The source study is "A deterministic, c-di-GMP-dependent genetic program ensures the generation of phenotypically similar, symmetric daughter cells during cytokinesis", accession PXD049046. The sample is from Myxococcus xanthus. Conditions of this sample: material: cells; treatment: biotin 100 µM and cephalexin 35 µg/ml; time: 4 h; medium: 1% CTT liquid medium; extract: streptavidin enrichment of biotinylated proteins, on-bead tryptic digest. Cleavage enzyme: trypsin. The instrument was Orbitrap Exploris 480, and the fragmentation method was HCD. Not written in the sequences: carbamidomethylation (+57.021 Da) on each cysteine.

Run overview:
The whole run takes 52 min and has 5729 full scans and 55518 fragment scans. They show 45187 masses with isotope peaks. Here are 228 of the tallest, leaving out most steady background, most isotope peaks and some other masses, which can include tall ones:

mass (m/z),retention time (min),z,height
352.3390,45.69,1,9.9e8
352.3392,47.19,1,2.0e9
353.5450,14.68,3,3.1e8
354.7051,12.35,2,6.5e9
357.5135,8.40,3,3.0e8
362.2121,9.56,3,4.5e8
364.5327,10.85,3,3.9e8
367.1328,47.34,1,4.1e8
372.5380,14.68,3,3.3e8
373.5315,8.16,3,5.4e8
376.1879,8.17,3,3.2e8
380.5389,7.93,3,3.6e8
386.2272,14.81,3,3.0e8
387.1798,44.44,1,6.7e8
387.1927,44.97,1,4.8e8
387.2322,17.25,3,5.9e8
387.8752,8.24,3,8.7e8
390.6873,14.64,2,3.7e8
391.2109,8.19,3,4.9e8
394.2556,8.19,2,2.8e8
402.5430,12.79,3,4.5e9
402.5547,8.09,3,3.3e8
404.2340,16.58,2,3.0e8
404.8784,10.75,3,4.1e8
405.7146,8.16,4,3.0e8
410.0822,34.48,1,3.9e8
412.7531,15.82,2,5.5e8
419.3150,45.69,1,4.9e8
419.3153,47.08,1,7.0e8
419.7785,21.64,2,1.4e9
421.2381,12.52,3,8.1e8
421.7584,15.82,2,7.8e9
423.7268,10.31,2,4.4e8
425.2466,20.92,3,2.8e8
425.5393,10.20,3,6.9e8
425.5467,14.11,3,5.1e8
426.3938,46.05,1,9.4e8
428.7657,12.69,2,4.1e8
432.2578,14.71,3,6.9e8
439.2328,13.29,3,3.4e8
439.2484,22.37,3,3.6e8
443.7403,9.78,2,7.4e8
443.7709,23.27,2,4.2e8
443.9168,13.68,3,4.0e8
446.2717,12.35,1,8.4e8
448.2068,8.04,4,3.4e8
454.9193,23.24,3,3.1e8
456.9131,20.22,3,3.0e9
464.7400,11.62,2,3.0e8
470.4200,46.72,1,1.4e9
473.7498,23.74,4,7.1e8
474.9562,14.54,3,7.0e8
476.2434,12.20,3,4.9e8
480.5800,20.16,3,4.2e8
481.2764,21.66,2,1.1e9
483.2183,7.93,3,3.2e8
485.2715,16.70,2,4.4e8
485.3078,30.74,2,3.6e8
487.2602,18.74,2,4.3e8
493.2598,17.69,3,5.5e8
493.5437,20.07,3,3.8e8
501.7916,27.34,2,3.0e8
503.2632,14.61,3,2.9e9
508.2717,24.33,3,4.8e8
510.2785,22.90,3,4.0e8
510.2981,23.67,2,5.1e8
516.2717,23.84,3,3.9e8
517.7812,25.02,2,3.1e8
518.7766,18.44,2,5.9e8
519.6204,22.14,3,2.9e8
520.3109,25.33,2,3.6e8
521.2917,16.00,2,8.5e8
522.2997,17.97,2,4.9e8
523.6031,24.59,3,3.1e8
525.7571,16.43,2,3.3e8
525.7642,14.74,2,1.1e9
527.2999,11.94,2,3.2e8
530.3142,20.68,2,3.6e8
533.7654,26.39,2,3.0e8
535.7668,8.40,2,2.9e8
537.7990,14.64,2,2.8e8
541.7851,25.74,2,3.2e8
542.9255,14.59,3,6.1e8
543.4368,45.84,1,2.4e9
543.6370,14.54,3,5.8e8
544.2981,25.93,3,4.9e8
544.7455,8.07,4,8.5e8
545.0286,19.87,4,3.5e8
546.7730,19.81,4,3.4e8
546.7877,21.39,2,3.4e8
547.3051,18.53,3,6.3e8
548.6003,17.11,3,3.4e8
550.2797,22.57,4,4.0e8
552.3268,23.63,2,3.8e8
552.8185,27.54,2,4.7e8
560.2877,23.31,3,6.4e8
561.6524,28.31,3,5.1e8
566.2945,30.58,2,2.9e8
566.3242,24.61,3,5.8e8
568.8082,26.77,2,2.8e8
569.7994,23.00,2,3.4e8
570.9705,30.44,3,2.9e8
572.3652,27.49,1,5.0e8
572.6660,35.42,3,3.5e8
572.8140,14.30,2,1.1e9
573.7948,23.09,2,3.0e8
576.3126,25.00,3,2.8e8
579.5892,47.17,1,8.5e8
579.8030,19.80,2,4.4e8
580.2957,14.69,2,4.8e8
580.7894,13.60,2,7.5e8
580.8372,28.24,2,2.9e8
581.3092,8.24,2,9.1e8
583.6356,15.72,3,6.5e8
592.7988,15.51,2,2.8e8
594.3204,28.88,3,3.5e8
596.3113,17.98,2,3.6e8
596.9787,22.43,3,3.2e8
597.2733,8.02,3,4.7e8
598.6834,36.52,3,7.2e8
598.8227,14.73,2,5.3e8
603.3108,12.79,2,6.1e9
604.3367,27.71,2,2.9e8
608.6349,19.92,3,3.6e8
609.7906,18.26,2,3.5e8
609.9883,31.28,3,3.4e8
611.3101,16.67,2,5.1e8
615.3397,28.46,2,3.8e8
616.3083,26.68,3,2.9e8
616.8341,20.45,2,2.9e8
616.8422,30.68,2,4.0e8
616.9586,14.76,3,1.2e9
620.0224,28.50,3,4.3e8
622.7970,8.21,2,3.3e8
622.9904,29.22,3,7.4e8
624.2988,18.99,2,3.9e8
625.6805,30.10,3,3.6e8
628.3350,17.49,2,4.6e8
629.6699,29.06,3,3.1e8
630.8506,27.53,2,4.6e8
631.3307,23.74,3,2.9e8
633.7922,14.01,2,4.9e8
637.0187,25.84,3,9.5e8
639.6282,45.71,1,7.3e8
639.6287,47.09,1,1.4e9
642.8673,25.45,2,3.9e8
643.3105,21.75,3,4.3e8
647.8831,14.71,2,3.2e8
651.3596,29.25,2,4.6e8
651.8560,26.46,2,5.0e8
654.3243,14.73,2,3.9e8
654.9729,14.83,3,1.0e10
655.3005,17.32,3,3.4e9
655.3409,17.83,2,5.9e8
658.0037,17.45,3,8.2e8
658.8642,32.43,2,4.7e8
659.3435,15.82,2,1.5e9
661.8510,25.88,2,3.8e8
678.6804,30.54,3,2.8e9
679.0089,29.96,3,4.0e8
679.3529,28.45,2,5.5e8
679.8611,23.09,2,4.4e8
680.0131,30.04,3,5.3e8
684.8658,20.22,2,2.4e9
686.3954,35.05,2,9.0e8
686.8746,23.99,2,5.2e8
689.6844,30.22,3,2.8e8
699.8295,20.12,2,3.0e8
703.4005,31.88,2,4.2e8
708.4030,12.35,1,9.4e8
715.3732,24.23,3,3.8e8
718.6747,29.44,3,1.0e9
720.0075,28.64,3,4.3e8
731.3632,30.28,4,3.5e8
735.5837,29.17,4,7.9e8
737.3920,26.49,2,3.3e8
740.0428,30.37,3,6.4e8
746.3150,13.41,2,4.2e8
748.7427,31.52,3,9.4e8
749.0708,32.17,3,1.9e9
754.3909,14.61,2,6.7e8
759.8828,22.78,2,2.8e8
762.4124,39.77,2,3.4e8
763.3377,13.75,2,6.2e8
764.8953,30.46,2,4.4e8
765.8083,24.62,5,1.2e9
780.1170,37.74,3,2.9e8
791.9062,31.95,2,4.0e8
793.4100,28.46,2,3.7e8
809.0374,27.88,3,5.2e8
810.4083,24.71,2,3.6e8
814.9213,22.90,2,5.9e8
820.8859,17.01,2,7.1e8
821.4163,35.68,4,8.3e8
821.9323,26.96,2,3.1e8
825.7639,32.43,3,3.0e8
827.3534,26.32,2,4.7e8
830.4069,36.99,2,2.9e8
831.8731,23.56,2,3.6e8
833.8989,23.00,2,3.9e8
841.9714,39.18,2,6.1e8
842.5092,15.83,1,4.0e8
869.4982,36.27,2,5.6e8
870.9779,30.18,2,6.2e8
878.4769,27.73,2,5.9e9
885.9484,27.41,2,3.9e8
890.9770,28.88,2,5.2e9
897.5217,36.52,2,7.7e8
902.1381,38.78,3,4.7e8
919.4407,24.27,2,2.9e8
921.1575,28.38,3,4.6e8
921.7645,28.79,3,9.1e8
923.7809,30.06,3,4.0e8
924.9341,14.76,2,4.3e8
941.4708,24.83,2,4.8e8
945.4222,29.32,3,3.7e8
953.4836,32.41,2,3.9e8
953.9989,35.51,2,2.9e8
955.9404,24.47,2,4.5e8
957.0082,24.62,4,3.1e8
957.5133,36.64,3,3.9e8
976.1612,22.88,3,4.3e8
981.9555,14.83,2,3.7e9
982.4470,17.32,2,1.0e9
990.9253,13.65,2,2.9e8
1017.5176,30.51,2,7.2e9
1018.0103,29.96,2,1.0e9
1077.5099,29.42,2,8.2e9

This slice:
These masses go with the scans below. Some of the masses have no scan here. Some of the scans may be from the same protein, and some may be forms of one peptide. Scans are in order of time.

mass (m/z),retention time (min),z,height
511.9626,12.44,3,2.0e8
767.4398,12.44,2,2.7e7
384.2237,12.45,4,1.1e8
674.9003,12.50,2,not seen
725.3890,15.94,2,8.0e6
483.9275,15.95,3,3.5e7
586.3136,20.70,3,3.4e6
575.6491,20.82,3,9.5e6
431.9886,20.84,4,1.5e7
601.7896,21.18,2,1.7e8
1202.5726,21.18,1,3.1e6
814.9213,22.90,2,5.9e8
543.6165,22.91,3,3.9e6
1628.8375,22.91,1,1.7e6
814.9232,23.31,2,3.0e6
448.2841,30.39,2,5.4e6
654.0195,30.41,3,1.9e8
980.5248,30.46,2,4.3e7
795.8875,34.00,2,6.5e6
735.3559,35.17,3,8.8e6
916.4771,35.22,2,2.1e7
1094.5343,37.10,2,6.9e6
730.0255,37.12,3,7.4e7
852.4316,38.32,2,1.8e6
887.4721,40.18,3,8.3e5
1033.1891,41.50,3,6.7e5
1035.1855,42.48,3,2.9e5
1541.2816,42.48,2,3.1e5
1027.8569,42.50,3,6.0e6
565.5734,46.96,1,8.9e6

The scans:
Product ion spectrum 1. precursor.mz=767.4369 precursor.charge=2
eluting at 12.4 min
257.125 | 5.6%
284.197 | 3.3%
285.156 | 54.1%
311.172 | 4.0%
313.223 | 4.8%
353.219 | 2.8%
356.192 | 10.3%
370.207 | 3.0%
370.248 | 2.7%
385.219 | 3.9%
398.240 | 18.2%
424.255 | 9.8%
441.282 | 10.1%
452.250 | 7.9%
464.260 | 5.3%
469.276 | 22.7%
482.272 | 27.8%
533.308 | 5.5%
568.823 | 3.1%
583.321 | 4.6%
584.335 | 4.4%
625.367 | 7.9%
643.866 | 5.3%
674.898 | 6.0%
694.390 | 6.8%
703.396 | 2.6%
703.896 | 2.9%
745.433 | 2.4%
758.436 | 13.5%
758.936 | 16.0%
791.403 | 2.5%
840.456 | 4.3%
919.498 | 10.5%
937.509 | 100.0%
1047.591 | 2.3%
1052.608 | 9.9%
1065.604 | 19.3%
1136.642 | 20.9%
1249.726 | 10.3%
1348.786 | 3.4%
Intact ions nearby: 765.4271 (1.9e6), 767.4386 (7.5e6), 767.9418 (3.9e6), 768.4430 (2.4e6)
Ranking:
1. GQVLAKPGSITPHTK [90%]
Peaks accounted for: 284.197 = int VLA; 285.156 = b3; 313.223 = int LAK; 370.207 = int KPGS; 385.219 = y3; 398.240 = b4; 441.282 = a5; 452.250 = b5-NH3; 464.260 = y4-H2O; 469.276 = b5; 482.272 = y4; 533.308 = y10²⁺; 568.823 = y11²⁺; 583.321 = y5; 625.367 = y12²⁺; 643.866 = b13²⁺; 674.898 = y13²⁺; 694.390 = b14²⁺; 758.436 = p-H2O²⁺; 758.936 = p-H2O²⁺ iso1; 840.456 = y8; 919.498 = y9-H2O; 937.509 = y9; 1047.591 = y10-H2O; 1052.608 = b11; 1065.604 = y10; 1136.642 = y11; 1249.726 = y12; 1348.786 = y13

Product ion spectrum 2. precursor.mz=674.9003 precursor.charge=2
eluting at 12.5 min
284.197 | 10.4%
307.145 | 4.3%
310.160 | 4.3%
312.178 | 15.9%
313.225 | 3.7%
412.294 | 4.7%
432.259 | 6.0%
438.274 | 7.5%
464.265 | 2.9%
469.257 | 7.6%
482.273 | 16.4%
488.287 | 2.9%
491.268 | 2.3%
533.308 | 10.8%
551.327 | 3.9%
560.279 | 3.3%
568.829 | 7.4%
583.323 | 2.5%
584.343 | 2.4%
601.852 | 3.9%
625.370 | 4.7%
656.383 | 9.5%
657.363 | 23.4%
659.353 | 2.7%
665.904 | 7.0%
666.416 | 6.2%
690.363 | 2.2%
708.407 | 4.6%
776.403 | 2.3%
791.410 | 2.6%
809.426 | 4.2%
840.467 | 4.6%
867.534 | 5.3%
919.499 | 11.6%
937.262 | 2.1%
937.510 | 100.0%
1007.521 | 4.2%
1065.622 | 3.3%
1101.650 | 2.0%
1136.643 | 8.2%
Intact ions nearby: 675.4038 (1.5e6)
Against scan 1, the neutral mass is about 185.07 Da lighter. Shared peaks include that scan's y5, y8, y9, y10, y10²⁺, y11, y11²⁺ and y12²⁺. Moved by the same mass, divided by the ion's charge: that scan's b5 to 284.197 (b3 here), b11 to 867.534 (b9 here), b13²⁺ to 551.327 (b11²⁺ here), b14²⁺ to 601.852 (b12²⁺ here).
Ranking:
1. VLAKPGSITPHTK [99%]
Peaks accounted for: 284.197 = b3; 313.225 = int LAK; 412.294 = b4; 464.265 = y4-H2O; 469.257 = y9²⁺; 482.273 = y4; 533.308 = y10²⁺; 551.327 = b11²⁺; 568.829 = y11²⁺; 583.323 = y5; 601.852 = b12²⁺; 625.370 = y12²⁺; 665.904 = p-H2O²⁺; 840.467 = y8; 867.534 = b9; 919.499 = y9-H2O; 937.510 = y9; 1065.622 = y10; 1101.650 = b11; 1136.643 = y11

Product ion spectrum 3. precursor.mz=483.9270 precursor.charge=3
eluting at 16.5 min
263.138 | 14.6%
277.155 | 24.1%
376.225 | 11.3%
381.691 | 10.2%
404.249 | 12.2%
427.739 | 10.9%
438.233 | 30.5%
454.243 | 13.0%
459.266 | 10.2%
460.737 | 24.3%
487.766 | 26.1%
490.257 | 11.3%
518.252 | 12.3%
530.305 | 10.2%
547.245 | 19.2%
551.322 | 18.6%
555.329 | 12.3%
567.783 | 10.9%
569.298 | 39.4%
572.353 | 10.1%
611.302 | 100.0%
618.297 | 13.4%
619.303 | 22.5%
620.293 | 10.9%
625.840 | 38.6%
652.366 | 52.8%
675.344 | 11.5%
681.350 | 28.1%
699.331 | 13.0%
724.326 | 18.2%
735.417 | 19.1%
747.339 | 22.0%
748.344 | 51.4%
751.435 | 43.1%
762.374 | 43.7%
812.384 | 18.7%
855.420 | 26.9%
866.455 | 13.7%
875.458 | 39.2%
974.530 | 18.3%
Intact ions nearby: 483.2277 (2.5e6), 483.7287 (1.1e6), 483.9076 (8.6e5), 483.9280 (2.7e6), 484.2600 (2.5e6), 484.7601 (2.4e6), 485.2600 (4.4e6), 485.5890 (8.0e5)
Ranking:
1. AQIYVLSKEEGGR [99%]
Peaks accounted for: 376.225 = int IYV; 381.691 = y7²⁺; 438.233 = y8²⁺; 487.766 = y9²⁺; 547.245 = y5; 569.298 = y10²⁺; 625.840 = y11²⁺; 675.344 = y6; 681.350 = y12-NH3²⁺; 762.374 = y7; 875.458 = y8; 974.530 = y9

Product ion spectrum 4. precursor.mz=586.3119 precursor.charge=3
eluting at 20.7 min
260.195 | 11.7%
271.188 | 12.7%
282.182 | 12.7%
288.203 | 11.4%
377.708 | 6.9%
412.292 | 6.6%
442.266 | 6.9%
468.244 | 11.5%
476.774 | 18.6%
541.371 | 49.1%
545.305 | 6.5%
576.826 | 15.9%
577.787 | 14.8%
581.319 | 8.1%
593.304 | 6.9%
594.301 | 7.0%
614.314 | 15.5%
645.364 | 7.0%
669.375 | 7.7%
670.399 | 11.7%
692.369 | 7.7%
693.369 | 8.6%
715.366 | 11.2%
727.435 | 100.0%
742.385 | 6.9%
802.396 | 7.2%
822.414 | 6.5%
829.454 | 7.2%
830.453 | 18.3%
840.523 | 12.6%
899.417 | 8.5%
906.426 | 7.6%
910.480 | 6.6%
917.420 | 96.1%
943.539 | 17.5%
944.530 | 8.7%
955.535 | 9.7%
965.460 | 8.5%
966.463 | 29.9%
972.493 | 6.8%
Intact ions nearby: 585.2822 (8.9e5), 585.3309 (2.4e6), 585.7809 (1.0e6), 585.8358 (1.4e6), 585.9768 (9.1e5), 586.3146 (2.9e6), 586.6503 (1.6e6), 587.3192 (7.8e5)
Ranking:
1. KALEGDTSDIGEPAILK [90%]
Peaks accounted for: 260.195 = y2; 271.188 = y5²⁺; 282.182 = int PAI; 442.266 = b4; 541.371 = y5; 614.314 = b6; 715.366 = b7; 727.435 = y7; 802.396 = b8; 840.523 = y8; 899.417 = b9-H2O; 917.420 = b9; 955.535 = y9

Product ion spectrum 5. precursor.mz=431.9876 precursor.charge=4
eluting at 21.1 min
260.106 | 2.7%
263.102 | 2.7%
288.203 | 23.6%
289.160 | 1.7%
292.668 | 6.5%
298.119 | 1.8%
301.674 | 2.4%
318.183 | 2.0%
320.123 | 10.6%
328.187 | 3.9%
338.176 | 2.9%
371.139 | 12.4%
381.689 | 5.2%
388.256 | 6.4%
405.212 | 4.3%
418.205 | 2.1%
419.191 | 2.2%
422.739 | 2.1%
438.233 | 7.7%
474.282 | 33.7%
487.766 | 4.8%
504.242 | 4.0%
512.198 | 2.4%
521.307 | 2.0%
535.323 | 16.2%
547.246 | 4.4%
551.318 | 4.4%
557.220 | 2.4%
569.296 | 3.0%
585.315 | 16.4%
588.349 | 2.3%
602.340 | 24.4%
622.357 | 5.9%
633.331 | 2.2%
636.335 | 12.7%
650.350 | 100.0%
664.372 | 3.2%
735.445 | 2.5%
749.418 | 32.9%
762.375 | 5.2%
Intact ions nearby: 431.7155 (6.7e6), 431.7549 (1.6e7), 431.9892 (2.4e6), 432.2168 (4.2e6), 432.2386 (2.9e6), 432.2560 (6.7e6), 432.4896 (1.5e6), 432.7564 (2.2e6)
Against scan 3, this peptide measures about 275.16 Da heavier. Shared peaks include scan 3's y5, y7, y7²⁺, y8²⁺, y9²⁺ and y10²⁺.
Ranking:
1. FKAQIYVLSKEEGGR [90%]
Peaks accounted for: 289.160 = y3; 338.176 = y6²⁺; 381.689 = y7²⁺; 418.205 = y4; 438.233 = y8²⁺; 487.766 = y9²⁺; 547.246 = y5; 569.296 = y10²⁺; 588.349 = b5; 762.375 = y7

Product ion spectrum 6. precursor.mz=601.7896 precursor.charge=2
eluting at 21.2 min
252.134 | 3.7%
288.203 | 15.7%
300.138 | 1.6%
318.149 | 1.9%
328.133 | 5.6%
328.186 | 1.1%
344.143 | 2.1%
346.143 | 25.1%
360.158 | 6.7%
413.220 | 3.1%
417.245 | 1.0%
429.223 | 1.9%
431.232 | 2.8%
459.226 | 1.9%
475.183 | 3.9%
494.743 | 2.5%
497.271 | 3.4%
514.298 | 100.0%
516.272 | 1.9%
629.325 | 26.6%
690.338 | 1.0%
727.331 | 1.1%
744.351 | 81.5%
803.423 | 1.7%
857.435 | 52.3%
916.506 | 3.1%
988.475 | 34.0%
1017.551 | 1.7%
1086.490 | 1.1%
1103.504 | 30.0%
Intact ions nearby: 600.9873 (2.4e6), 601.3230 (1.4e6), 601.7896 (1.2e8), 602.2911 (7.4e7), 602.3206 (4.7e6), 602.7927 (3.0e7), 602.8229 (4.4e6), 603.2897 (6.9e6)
Ranking:
1. VDMLDDPELR [99%]
Peaks accounted for: 288.203 = y2; 318.149 = a3; 328.133 = b3-H2O; 344.143 = int LDD; 346.143 = b3; 360.158 = int DML; 417.245 = y3; 429.223 = y7²⁺; 431.232 = a4; 459.226 = b4; 475.183 = int DMLD; 494.743 = y8²⁺; 497.271 = y4-NH3; 514.298 = y4; 629.325 = y5; 727.331 = y6-NH3; 744.351 = y6; 857.435 = y7; 988.475 = y8; 1103.504 = y9

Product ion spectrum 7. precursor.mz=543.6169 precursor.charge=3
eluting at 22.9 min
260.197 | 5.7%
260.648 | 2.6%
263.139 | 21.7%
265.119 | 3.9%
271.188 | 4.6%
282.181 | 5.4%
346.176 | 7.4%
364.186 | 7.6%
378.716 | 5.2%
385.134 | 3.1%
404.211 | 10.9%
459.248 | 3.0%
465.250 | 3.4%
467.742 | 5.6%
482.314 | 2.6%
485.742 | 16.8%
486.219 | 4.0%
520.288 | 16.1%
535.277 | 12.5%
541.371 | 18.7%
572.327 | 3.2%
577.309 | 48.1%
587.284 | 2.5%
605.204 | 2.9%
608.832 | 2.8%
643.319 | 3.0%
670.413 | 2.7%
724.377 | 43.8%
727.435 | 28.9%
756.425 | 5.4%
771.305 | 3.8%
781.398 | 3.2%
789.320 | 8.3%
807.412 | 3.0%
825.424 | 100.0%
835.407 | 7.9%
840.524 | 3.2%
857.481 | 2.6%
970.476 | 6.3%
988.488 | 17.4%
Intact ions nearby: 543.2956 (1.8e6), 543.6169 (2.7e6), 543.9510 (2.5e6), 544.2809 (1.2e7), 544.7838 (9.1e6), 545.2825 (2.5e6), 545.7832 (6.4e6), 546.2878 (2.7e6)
Relative to scan 4, this peptide measures about 128.09 Da lighter. The peaks in common include scan 4's y2, y5, y5²⁺, y7 and y8. Shifted by that mass: scan 4's b6 to 486.219 (b5 here), b9 to 789.320 (b8 here).
Ranking:
1. ALEGDTSDIGEPAILK [90%]
Peaks accounted for: 260.197 = y2; 271.188 = y5²⁺; 486.219 = b5; 541.371 = y5; 670.413 = y6; 727.435 = y7; 789.320 = b8; 840.524 = y8
Probably co-isolated: VYTFGPTFR, charge 2, m/z 544.28; its peaks: 263.139 = b2; 364.186 = b3; 520.288 = y4; 577.309 = y5; 724.377 = y6; 825.424 = y7; 988.488 = y8

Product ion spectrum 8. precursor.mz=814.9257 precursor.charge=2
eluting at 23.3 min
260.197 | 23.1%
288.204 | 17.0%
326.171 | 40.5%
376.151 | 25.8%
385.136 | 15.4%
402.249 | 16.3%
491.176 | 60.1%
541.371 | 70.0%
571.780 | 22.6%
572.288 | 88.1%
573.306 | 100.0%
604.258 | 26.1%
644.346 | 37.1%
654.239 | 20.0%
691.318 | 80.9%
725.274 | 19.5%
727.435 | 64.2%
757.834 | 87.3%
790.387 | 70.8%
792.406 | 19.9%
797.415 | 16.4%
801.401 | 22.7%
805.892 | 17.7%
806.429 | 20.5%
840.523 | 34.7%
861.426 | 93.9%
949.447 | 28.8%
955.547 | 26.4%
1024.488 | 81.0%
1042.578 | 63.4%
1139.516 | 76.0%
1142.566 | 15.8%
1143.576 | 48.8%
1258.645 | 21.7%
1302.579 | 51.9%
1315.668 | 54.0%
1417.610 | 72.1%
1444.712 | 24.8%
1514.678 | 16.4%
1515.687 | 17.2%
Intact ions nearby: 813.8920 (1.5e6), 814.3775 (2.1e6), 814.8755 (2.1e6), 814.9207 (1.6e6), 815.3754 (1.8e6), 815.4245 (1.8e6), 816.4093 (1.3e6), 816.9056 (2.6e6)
The same neutral mass as scan 7, in a different charge state and at about the same time. Shared peaks include that scan's y2, y5, y7 and y8.
Ranking:
1. ALEGDTSDIGEPAILK [99%]
Peaks accounted for: 260.197 = y2; 541.371 = y5; 727.435 = y7; 840.523 = y8; 955.547 = y9; 1042.578 = y10; 1258.645 = y12; 1315.668 = y13; 1444.712 = y14

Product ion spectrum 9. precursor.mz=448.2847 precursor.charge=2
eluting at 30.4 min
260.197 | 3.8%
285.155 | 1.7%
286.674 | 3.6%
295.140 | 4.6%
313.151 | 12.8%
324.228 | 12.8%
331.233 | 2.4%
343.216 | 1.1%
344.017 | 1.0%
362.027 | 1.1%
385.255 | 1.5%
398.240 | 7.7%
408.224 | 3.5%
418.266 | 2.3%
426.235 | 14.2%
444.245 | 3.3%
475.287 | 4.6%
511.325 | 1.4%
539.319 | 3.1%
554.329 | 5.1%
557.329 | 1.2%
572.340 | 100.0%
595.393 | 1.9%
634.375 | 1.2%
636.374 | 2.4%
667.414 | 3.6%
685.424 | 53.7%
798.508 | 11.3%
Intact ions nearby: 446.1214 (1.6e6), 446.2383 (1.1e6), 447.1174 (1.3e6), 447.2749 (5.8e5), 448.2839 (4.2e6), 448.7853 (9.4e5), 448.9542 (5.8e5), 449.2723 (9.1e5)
Ranking:
1. PIIPGSALK [99%]
Peaks accounted for: 260.197 = y2; 286.674 = y6²⁺; 313.151 = int PGSA; 324.228 = b3; 331.233 = y3; 343.216 = y7²⁺; 418.266 = y4; 426.235 = int PGSAL; 475.287 = y5; 554.329 = y6-H2O; 572.340 = y6; 636.374 = b7; 667.414 = y7-H2O; 685.424 = y7; 798.508 = y8

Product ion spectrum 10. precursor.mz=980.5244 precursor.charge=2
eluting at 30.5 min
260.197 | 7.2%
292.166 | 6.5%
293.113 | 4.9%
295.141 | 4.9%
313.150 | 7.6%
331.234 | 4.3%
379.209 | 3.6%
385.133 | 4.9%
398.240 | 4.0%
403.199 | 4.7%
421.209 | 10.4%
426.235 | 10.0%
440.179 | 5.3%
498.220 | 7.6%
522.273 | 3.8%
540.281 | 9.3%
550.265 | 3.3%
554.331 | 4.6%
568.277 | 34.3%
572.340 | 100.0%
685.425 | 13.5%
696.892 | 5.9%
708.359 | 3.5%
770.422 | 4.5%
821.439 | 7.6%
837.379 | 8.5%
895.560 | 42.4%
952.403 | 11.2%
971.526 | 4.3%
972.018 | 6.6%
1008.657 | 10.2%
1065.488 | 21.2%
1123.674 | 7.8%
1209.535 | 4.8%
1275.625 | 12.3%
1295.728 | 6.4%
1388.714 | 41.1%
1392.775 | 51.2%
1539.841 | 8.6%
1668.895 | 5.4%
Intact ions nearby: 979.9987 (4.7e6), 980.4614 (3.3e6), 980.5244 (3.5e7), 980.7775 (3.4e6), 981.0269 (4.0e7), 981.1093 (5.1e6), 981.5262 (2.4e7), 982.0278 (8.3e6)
Compared with scan 9, the neutral mass is about 1064.48 Da heavier. Shared peaks include that scan's y2, y3, y6 and y7. Moved by the same mass: scan 9's b3 to 1388.714 (b12 here).
Ranking:
1. KYEFPGDDIPIIPGSALK [99%]
Peaks accounted for: 260.197 = y2; 292.166 = b2; 293.113 = int YE; 313.150 = int PGSA; 331.234 = y3; 385.133 = int PGDD; 403.199 = b3-H2O; 421.209 = b3; 426.235 = int PGSAL; 440.179 = int YEF; 498.220 = int PGDDI; 540.281 = a4; 550.265 = b4-H2O; 554.331 = y6-H2O; 568.277 = b4; 572.340 = y6; 685.425 = y7; 696.892 = y14²⁺; 770.422 = y15²⁺; 837.379 = b7; 895.560 = y9; 952.403 = b8; 971.526 = p-H2O²⁺; 972.018 = p-NH3²⁺; 1065.488 = b9; 1123.674 = y11; 1275.625 = b11; 1295.728 = y13; 1388.714 = b12; 1392.775 = y14; 1539.841 = y15; 1668.895 = y16

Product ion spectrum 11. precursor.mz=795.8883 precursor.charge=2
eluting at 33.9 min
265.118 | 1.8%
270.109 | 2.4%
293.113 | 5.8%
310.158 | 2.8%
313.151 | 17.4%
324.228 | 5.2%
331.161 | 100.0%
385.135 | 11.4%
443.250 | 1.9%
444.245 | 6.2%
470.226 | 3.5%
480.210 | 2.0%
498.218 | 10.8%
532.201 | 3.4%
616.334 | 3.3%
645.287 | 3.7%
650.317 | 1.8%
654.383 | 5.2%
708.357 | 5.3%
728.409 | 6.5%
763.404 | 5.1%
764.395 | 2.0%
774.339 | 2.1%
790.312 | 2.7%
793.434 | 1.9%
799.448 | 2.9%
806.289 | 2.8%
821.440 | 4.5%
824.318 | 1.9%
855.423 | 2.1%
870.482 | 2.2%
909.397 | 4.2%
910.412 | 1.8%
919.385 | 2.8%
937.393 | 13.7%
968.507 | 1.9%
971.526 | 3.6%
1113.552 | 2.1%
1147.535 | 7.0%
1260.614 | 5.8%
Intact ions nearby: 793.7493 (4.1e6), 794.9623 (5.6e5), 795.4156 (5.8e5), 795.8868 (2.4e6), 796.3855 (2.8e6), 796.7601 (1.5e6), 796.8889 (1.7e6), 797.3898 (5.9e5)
Ranking:
1. YEFPGDDIPIIPGSA [90%]
Peaks accounted for: 265.118 = a2; 270.109 = int PGD; 293.113 = b2; 313.151 = y4-H2O; 324.228 = int IPI; 331.161 = y4; 385.135 = int PGDD; 444.245 = y5; 498.218 = int PGDDI; 654.383 = y7; 909.397 = a8; 919.385 = b8-H2O; 937.393 = b8; 1147.535 = b10; 1260.614 = b11

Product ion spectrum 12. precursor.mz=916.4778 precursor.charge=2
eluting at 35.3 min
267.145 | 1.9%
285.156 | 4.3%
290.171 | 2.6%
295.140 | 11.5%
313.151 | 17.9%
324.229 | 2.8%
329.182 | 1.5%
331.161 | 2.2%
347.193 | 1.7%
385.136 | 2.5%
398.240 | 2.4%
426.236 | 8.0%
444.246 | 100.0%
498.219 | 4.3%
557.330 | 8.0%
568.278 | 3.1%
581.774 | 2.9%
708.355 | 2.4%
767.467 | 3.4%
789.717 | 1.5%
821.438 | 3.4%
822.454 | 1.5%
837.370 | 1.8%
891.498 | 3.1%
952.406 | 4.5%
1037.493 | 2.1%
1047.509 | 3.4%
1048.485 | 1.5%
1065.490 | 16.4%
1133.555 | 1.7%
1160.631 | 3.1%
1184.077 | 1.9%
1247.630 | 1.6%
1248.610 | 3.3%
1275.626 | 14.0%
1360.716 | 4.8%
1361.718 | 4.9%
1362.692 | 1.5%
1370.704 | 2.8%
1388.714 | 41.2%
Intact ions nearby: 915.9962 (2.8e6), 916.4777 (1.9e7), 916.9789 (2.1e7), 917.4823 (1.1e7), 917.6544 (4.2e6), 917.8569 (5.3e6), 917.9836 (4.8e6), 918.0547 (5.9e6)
Relative to scan 10, this peptide measures about 128.09 Da lighter. Recurring here: scan 10's b4, b7, b8, b9, b11 and b12. Shifted by that mass: scan 10's y6 to 444.246 (y5 here), y7 to 557.330 (y6 here), y9 to 767.467 (y8 here).
Ranking:
1. KYEFPGDDIPIIPGSAL [99%]
Peaks accounted for: 290.171 = y3; 313.151 = int PGSA; 324.229 = int IPI; 329.182 = y4-H2O; 347.193 = y4; 385.136 = int PGDD; 426.236 = y5-H2O; 444.246 = y5; 498.219 = int PGDDI; 557.330 = y6; 568.278 = b4; 581.774 = b10²⁺; 767.467 = y8; 837.370 = b7; 952.406 = b8; 1037.493 = a9; 1065.490 = b9; 1247.630 = a11; 1275.626 = b11; 1360.716 = a12; 1361.718 = a12 iso1; 1370.704 = b12-H2O; 1388.714 = b12

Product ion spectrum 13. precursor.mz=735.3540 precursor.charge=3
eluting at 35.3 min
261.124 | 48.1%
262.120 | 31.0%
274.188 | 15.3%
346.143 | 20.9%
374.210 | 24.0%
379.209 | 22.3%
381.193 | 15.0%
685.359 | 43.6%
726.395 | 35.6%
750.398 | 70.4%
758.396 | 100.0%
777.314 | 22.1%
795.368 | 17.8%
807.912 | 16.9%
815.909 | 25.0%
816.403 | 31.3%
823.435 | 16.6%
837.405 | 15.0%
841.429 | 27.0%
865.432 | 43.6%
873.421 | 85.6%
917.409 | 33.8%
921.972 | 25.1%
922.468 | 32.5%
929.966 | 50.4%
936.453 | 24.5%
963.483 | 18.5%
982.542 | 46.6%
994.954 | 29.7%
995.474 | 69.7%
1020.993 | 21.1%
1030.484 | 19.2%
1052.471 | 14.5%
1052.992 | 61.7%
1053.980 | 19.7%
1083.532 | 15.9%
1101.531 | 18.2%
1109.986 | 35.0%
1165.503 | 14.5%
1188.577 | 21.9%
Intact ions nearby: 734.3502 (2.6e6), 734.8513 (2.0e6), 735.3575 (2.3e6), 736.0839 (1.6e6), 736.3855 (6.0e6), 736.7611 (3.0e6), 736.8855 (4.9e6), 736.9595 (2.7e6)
Ranking:
1. VDMLDDPELRELVEM[Oxidation]EVR [90%]
Peaks accounted for: 274.188 = y2; 346.143 = b3; 726.395 = y12-CH4SO²⁺; 758.396 = y12²⁺; 815.909 = y13²⁺; 873.421 = y14²⁺; 929.966 = y15²⁺; 1020.993 = y17-CH4SO²⁺; 1052.992 = y17²⁺

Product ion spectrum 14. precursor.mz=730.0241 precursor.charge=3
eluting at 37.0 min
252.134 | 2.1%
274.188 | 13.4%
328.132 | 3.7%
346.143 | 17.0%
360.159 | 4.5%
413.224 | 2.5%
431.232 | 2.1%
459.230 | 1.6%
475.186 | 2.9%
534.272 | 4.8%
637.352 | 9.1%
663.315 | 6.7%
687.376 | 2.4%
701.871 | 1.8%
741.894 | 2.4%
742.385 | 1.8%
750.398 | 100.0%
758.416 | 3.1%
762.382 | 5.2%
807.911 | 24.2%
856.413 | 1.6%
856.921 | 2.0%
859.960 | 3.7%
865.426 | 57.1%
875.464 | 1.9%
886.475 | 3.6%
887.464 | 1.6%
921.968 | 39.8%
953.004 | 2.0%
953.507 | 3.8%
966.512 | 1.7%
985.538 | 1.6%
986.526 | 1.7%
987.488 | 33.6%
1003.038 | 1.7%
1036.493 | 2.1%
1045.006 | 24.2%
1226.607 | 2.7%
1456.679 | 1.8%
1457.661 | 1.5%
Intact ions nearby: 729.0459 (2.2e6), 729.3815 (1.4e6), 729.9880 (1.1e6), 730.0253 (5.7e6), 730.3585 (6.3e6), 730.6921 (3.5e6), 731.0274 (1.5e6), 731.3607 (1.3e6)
Compared with scan 13, the neutral mass is about 15.99 Da lighter. Recurring here: scan 13's b3 and y2. Shifted by that mass, divided by the ion's charge: scan 13's y12²⁺ to 750.398, y13²⁺ to 807.911, y14²⁺ to 865.426, y15²⁺ to 921.968, y17²⁺ to 1045.006.
Ranking:
1. VDMLDDPELRELVEMEVR [99%]
Peaks accounted for: 274.188 = y2; 328.132 = b3-H2O; 346.143 = b3; 360.159 = int DML; 431.232 = a4; 459.230 = b4; 475.186 = int DMLD; 534.272 = y4; 637.352 = y10²⁺; 663.315 = y5; 701.871 = y11²⁺; 750.398 = y12²⁺; 762.382 = y6; 807.911 = y13²⁺; 856.413 = y14-H2O²⁺; 856.921 = y14-H2O²⁺ iso1; 865.426 = y14²⁺; 875.464 = y7; 921.968 = y15²⁺; 987.488 = y16²⁺; 1036.493 = y17-NH3²⁺; 1045.006 = y17²⁺
Probably co-isolated: KGVTLLHVDREVANADWVLDAAGTQVQAGDAVVAR, charge 5, m/z 729.79; its peaks: 687.376 = y7; 758.416 = y8; 886.475 = y9; 985.538 = y10

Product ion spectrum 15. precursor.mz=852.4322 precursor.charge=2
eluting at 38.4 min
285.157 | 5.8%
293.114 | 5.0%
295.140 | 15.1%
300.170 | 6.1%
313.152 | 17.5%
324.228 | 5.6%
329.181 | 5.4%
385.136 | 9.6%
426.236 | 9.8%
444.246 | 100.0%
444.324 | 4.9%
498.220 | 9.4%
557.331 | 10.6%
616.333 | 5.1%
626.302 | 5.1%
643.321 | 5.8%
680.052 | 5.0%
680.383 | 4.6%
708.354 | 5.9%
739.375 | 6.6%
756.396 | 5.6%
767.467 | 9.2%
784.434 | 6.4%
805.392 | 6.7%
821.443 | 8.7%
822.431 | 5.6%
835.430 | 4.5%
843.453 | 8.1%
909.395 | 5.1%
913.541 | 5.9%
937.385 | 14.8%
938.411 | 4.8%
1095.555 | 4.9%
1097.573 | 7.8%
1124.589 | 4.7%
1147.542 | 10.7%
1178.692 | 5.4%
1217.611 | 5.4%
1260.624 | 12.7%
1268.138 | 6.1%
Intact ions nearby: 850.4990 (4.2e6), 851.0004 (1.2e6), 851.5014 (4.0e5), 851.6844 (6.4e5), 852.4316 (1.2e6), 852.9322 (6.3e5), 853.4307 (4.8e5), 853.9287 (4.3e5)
Compared with scan 11, this peptide measures about 113.09 Da heavier. Recurring here: that scan's b2, b10 and b11. Moved by the same mass: scan 11's y4 to 444.246 (y5 here), y5 to 557.331 (y6 here), y7 to 767.467 (y8 here).
Ranking:
1. YEFPGDDIPIIPGSAL [90%]
Peaks accounted for: 293.114 = b2; 313.152 = int PGSA; 324.228 = int IPI; 329.181 = y4-H2O; 385.136 = int PGDD; 426.236 = y5-H2O; 444.246 = y5; 498.220 = int PGDDI; 557.331 = y6; 767.467 = y8; 1147.542 = b10; 1260.624 = b11

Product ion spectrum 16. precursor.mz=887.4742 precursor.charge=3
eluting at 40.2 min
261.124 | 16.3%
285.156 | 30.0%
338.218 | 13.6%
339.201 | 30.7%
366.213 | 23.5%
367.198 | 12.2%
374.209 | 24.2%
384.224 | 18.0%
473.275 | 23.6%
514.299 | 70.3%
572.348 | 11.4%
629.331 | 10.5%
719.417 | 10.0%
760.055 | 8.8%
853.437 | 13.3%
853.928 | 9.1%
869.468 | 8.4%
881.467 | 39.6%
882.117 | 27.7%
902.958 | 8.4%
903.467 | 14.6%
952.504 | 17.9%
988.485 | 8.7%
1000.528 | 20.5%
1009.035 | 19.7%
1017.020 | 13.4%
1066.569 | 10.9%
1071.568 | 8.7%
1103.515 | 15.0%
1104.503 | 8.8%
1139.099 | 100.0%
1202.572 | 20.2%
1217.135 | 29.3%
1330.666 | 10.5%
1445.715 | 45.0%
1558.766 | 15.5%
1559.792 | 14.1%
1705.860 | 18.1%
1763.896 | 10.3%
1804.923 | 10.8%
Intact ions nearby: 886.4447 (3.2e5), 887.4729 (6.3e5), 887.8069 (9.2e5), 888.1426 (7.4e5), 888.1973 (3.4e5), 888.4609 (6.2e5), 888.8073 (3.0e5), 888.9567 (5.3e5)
Compared with scan 6, this peptide measures about 1457.84 Da heavier. Recurring here: that scan's y4, y5, y8 and y9.
Ranking:
1. QVGVPYIVVFLN[Deamidated]KVDMLDDPELR [98%]
Peaks accounted for: 261.124 = int PY; 285.156 = b3; 366.213 = b4-H2O; 367.198 = b4-NH3; 374.209 = int PYI; 384.224 = b4; 473.275 = int VPYI; 514.299 = y4; 572.348 = int PYIVV; 629.331 = y5; 719.417 = int PYIVVF; 853.437 = y14²⁺; 881.467 = p-H2O³⁺; 902.958 = y15²⁺; 903.467 = y15²⁺ iso1; 952.504 = y16²⁺; 988.485 = y8; 1000.528 = y17-NH3²⁺; 1009.035 = y17²⁺; 1103.515 = y9; 1139.099 = y19²⁺; 1202.572 = y10; 1217.135 = y21²⁺; 1330.666 = y11; 1445.715 = y12; 1558.766 = y13; 1705.860 = y14; 1804.923 = y15

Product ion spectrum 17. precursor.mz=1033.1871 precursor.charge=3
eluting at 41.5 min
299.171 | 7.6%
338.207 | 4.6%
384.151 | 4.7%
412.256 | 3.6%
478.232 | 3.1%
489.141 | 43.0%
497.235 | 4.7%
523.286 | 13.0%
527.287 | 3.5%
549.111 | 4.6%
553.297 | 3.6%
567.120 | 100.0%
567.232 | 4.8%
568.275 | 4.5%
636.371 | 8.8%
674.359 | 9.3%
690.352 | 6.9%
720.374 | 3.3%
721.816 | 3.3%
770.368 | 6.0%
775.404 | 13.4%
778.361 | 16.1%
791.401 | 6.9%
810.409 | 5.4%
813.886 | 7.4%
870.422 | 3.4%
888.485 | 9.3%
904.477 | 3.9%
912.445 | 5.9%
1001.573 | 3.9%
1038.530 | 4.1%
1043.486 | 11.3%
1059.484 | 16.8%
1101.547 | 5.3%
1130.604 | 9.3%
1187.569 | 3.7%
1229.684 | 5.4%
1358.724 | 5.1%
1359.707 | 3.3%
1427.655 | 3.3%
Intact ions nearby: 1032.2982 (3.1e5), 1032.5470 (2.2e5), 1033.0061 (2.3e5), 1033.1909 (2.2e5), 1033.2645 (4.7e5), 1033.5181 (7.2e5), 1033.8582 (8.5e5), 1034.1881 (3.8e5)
Ranking:
1. LPENVEMVM[Oxidation]PGDNIAIEVELITPVAMEK [85%]
2. other [15%]
Peaks accounted for: 299.171 = int NIA; 384.151 = int PGDN; 412.256 = int NIAI; 478.232 = y4; 497.235 = int PGDNI; 553.297 = b5; 568.275 = int PGDNIA; 674.359 = y6; 775.404 = y7; 888.485 = y8; 912.445 = b8; 1001.573 = y9; 1059.484 = b9; 1130.604 = y10; 1229.684 = y11; 1358.724 = y12

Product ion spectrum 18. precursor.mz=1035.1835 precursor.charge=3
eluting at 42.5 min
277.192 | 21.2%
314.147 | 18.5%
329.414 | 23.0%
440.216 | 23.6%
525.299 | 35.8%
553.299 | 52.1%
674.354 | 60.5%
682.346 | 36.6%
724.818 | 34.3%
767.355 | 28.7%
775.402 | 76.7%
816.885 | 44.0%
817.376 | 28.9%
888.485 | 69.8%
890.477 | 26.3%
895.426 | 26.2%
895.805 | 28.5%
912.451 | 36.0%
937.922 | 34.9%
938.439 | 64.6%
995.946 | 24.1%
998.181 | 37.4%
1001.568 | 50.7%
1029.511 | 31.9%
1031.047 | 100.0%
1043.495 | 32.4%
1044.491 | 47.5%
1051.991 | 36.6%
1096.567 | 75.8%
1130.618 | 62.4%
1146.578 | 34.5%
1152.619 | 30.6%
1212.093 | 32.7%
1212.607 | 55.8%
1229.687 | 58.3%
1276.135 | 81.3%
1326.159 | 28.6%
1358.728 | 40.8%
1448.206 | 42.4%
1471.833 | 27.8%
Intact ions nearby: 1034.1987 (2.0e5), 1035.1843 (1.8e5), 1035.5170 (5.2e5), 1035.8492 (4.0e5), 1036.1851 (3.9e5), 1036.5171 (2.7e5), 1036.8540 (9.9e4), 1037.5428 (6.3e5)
Ranking:
1. LPENVEMVMPGDNIAIEVELITPVAMEK with a sodium ion in place of a proton (+21.982 Da); the site is not settled [40%]
2. other [60%]
Peaks accounted for: 440.216 = int PENV; 553.299 = b5; 674.354 = y6; 682.346 = b6; 775.402 = y7; 888.485 = y8; 895.426 = b8-NH3; 912.451 = b8; 1001.568 = y9; 1029.511 = p-NH3³⁺; 1031.047 = y19²⁺; 1043.495 = b9; 1096.567 = y20²⁺; 1130.618 = y10; 1229.687 = y11; 1276.135 = y23²⁺; 1358.728 = y12; 1471.833 = y13

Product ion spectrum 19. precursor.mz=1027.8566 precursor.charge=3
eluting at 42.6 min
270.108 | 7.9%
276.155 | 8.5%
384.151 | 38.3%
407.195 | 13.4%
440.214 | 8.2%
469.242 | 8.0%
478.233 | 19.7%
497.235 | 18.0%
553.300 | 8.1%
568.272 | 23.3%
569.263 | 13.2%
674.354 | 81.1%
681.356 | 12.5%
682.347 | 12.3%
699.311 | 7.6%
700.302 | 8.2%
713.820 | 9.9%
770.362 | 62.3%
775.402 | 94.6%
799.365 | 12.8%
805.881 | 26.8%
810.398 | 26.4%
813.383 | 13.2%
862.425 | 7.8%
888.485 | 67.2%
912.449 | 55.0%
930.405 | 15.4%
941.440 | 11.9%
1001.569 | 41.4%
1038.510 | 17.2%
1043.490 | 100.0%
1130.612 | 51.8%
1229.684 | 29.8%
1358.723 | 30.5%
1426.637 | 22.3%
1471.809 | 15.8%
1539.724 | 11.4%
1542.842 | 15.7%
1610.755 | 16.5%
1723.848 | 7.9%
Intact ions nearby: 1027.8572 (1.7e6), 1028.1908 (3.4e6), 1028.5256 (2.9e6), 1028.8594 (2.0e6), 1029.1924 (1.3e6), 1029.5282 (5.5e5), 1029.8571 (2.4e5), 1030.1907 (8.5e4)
Against scan 17, this peptide measures about 15.99 Da lighter. Recurring here: scan 17's y4, y6, y7, y8, y9, y10, y11 and y12. Moved by the same mass: that scan's b9 to 1043.490.
Ranking:
1. LPENVEMVMPGDNIAIEVELITPVAMEK [98%]
Peaks accounted for: 270.108 = int PGD; 276.155 = y2; 384.151 = int PGDN; 407.195 = y3; 440.214 = int PENV; 478.233 = y4; 497.235 = int PGDNI; 553.300 = b5; 568.272 = int PGDNIA; 674.354 = y6; 682.347 = b6; 700.302 = int PENVEM; 775.402 = y7; 813.383 = b7; 888.485 = y8; 912.449 = b8; 1001.569 = y9; 1043.490 = b9; 1130.612 = y10; 1229.684 = y11; 1358.723 = y12; 1426.637 = b13; 1471.809 = y13; 1539.724 = b14; 1542.842 = y14; 1610.755 = b15; 1723.848 = b16

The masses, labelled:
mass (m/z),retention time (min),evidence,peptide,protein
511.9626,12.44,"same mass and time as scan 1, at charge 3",GQVLAKPGSITPHTK,tuf2 (or a close relative)
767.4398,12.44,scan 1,GQVLAKPGSITPHTK,tuf2 (or a close relative)
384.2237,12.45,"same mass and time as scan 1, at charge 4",GQVLAKPGSITPHTK,tuf2 (or a close relative)
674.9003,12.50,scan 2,VLAKPGSITPHTK,tuf2 (or a close relative)
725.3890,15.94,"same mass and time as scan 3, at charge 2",AQIYVLSKEEGGR,tuf2 (or a close relative)
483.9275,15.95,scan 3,AQIYVLSKEEGGR,tuf2 (or a close relative)
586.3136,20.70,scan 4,KALEGDTSDIGEPAILK,tuf2 (or a close relative)
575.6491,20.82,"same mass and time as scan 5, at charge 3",FKAQIYVLSKEEGGR,tuf2 (or a close relative)
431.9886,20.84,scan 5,FKAQIYVLSKEEGGR,tuf2 (or a close relative)
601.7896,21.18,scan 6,VDMLDDPELR,tuf2 (or a close relative)
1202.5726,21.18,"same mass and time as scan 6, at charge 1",VDMLDDPELR,tuf2 (or a close relative)
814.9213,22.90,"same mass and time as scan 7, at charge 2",ALEGDTSDIGEPAILK,tuf2 (or a close relative)
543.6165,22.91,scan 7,ALEGDTSDIGEPAILK,tuf2 (or a close relative)
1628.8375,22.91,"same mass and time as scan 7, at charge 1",ALEGDTSDIGEPAILK,tuf2 (or a close relative)
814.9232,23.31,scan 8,ALEGDTSDIGEPAILK,tuf2 (or a close relative)
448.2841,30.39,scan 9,PIIPGSALK,tuf2 (or a close relative)
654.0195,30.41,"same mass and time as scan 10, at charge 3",KYEFPGDDIPIIPGSALK,tuf2 (or a close relative)
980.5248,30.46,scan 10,KYEFPGDDIPIIPGSALK,tuf2 (or a close relative)
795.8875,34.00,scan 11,YEFPGDDIPIIPGSA,tuf2 (or a close relative)
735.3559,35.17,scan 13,VDMLDDPELRELVEM[Oxidation]EVR,tuf2 (or a close relative)
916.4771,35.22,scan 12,KYEFPGDDIPIIPGSAL,tuf2 (or a close relative)
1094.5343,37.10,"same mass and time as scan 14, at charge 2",VDMLDDPELRELVEMEVR,tuf2 (or a close relative)
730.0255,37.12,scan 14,VDMLDDPELRELVEMEVR,tuf2 (or a close relative)
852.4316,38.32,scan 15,YEFPGDDIPIIPGSAL,tuf2 (or a close relative)
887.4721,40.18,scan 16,QVGVPYIVVFLN[Deamidated]KVDMLDDPELR,tuf2 (or a close relative)
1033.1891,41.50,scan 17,LPENVEMVM[Oxidation]PGDNIAIEVELITPVAMEK,tuf2 (or a close relative)
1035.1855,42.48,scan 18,LPENVEMVMPGDNIAIEVELITPVAMEK with a sodium ion in place of a proton (+21.982 Da); the site is not settled (only a guess),"tuf2 (or a close relative), if the peptide is right"
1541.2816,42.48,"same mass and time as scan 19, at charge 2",LPENVEMVMPGDNIAIEVELITPVAMEK,tuf2 (or a close relative)
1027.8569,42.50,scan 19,LPENVEMVMPGDNIAIEVELITPVAMEK,tuf2 (or a close relative)
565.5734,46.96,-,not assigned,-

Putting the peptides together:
- Scans 1, 2, 3, 4, 5, 6, 7, 8, 9, 10, 11, 12, 13, 14, 15, 16, 17 and 19: 15 peptides of Elongation factor Tu 2 (tuf2, Q1D776). These scans cover residues 125-155, 160-193, 292-321 and 346-373 of its 396 residues. Each could also come from a close relative. Scan 18 may belong here too.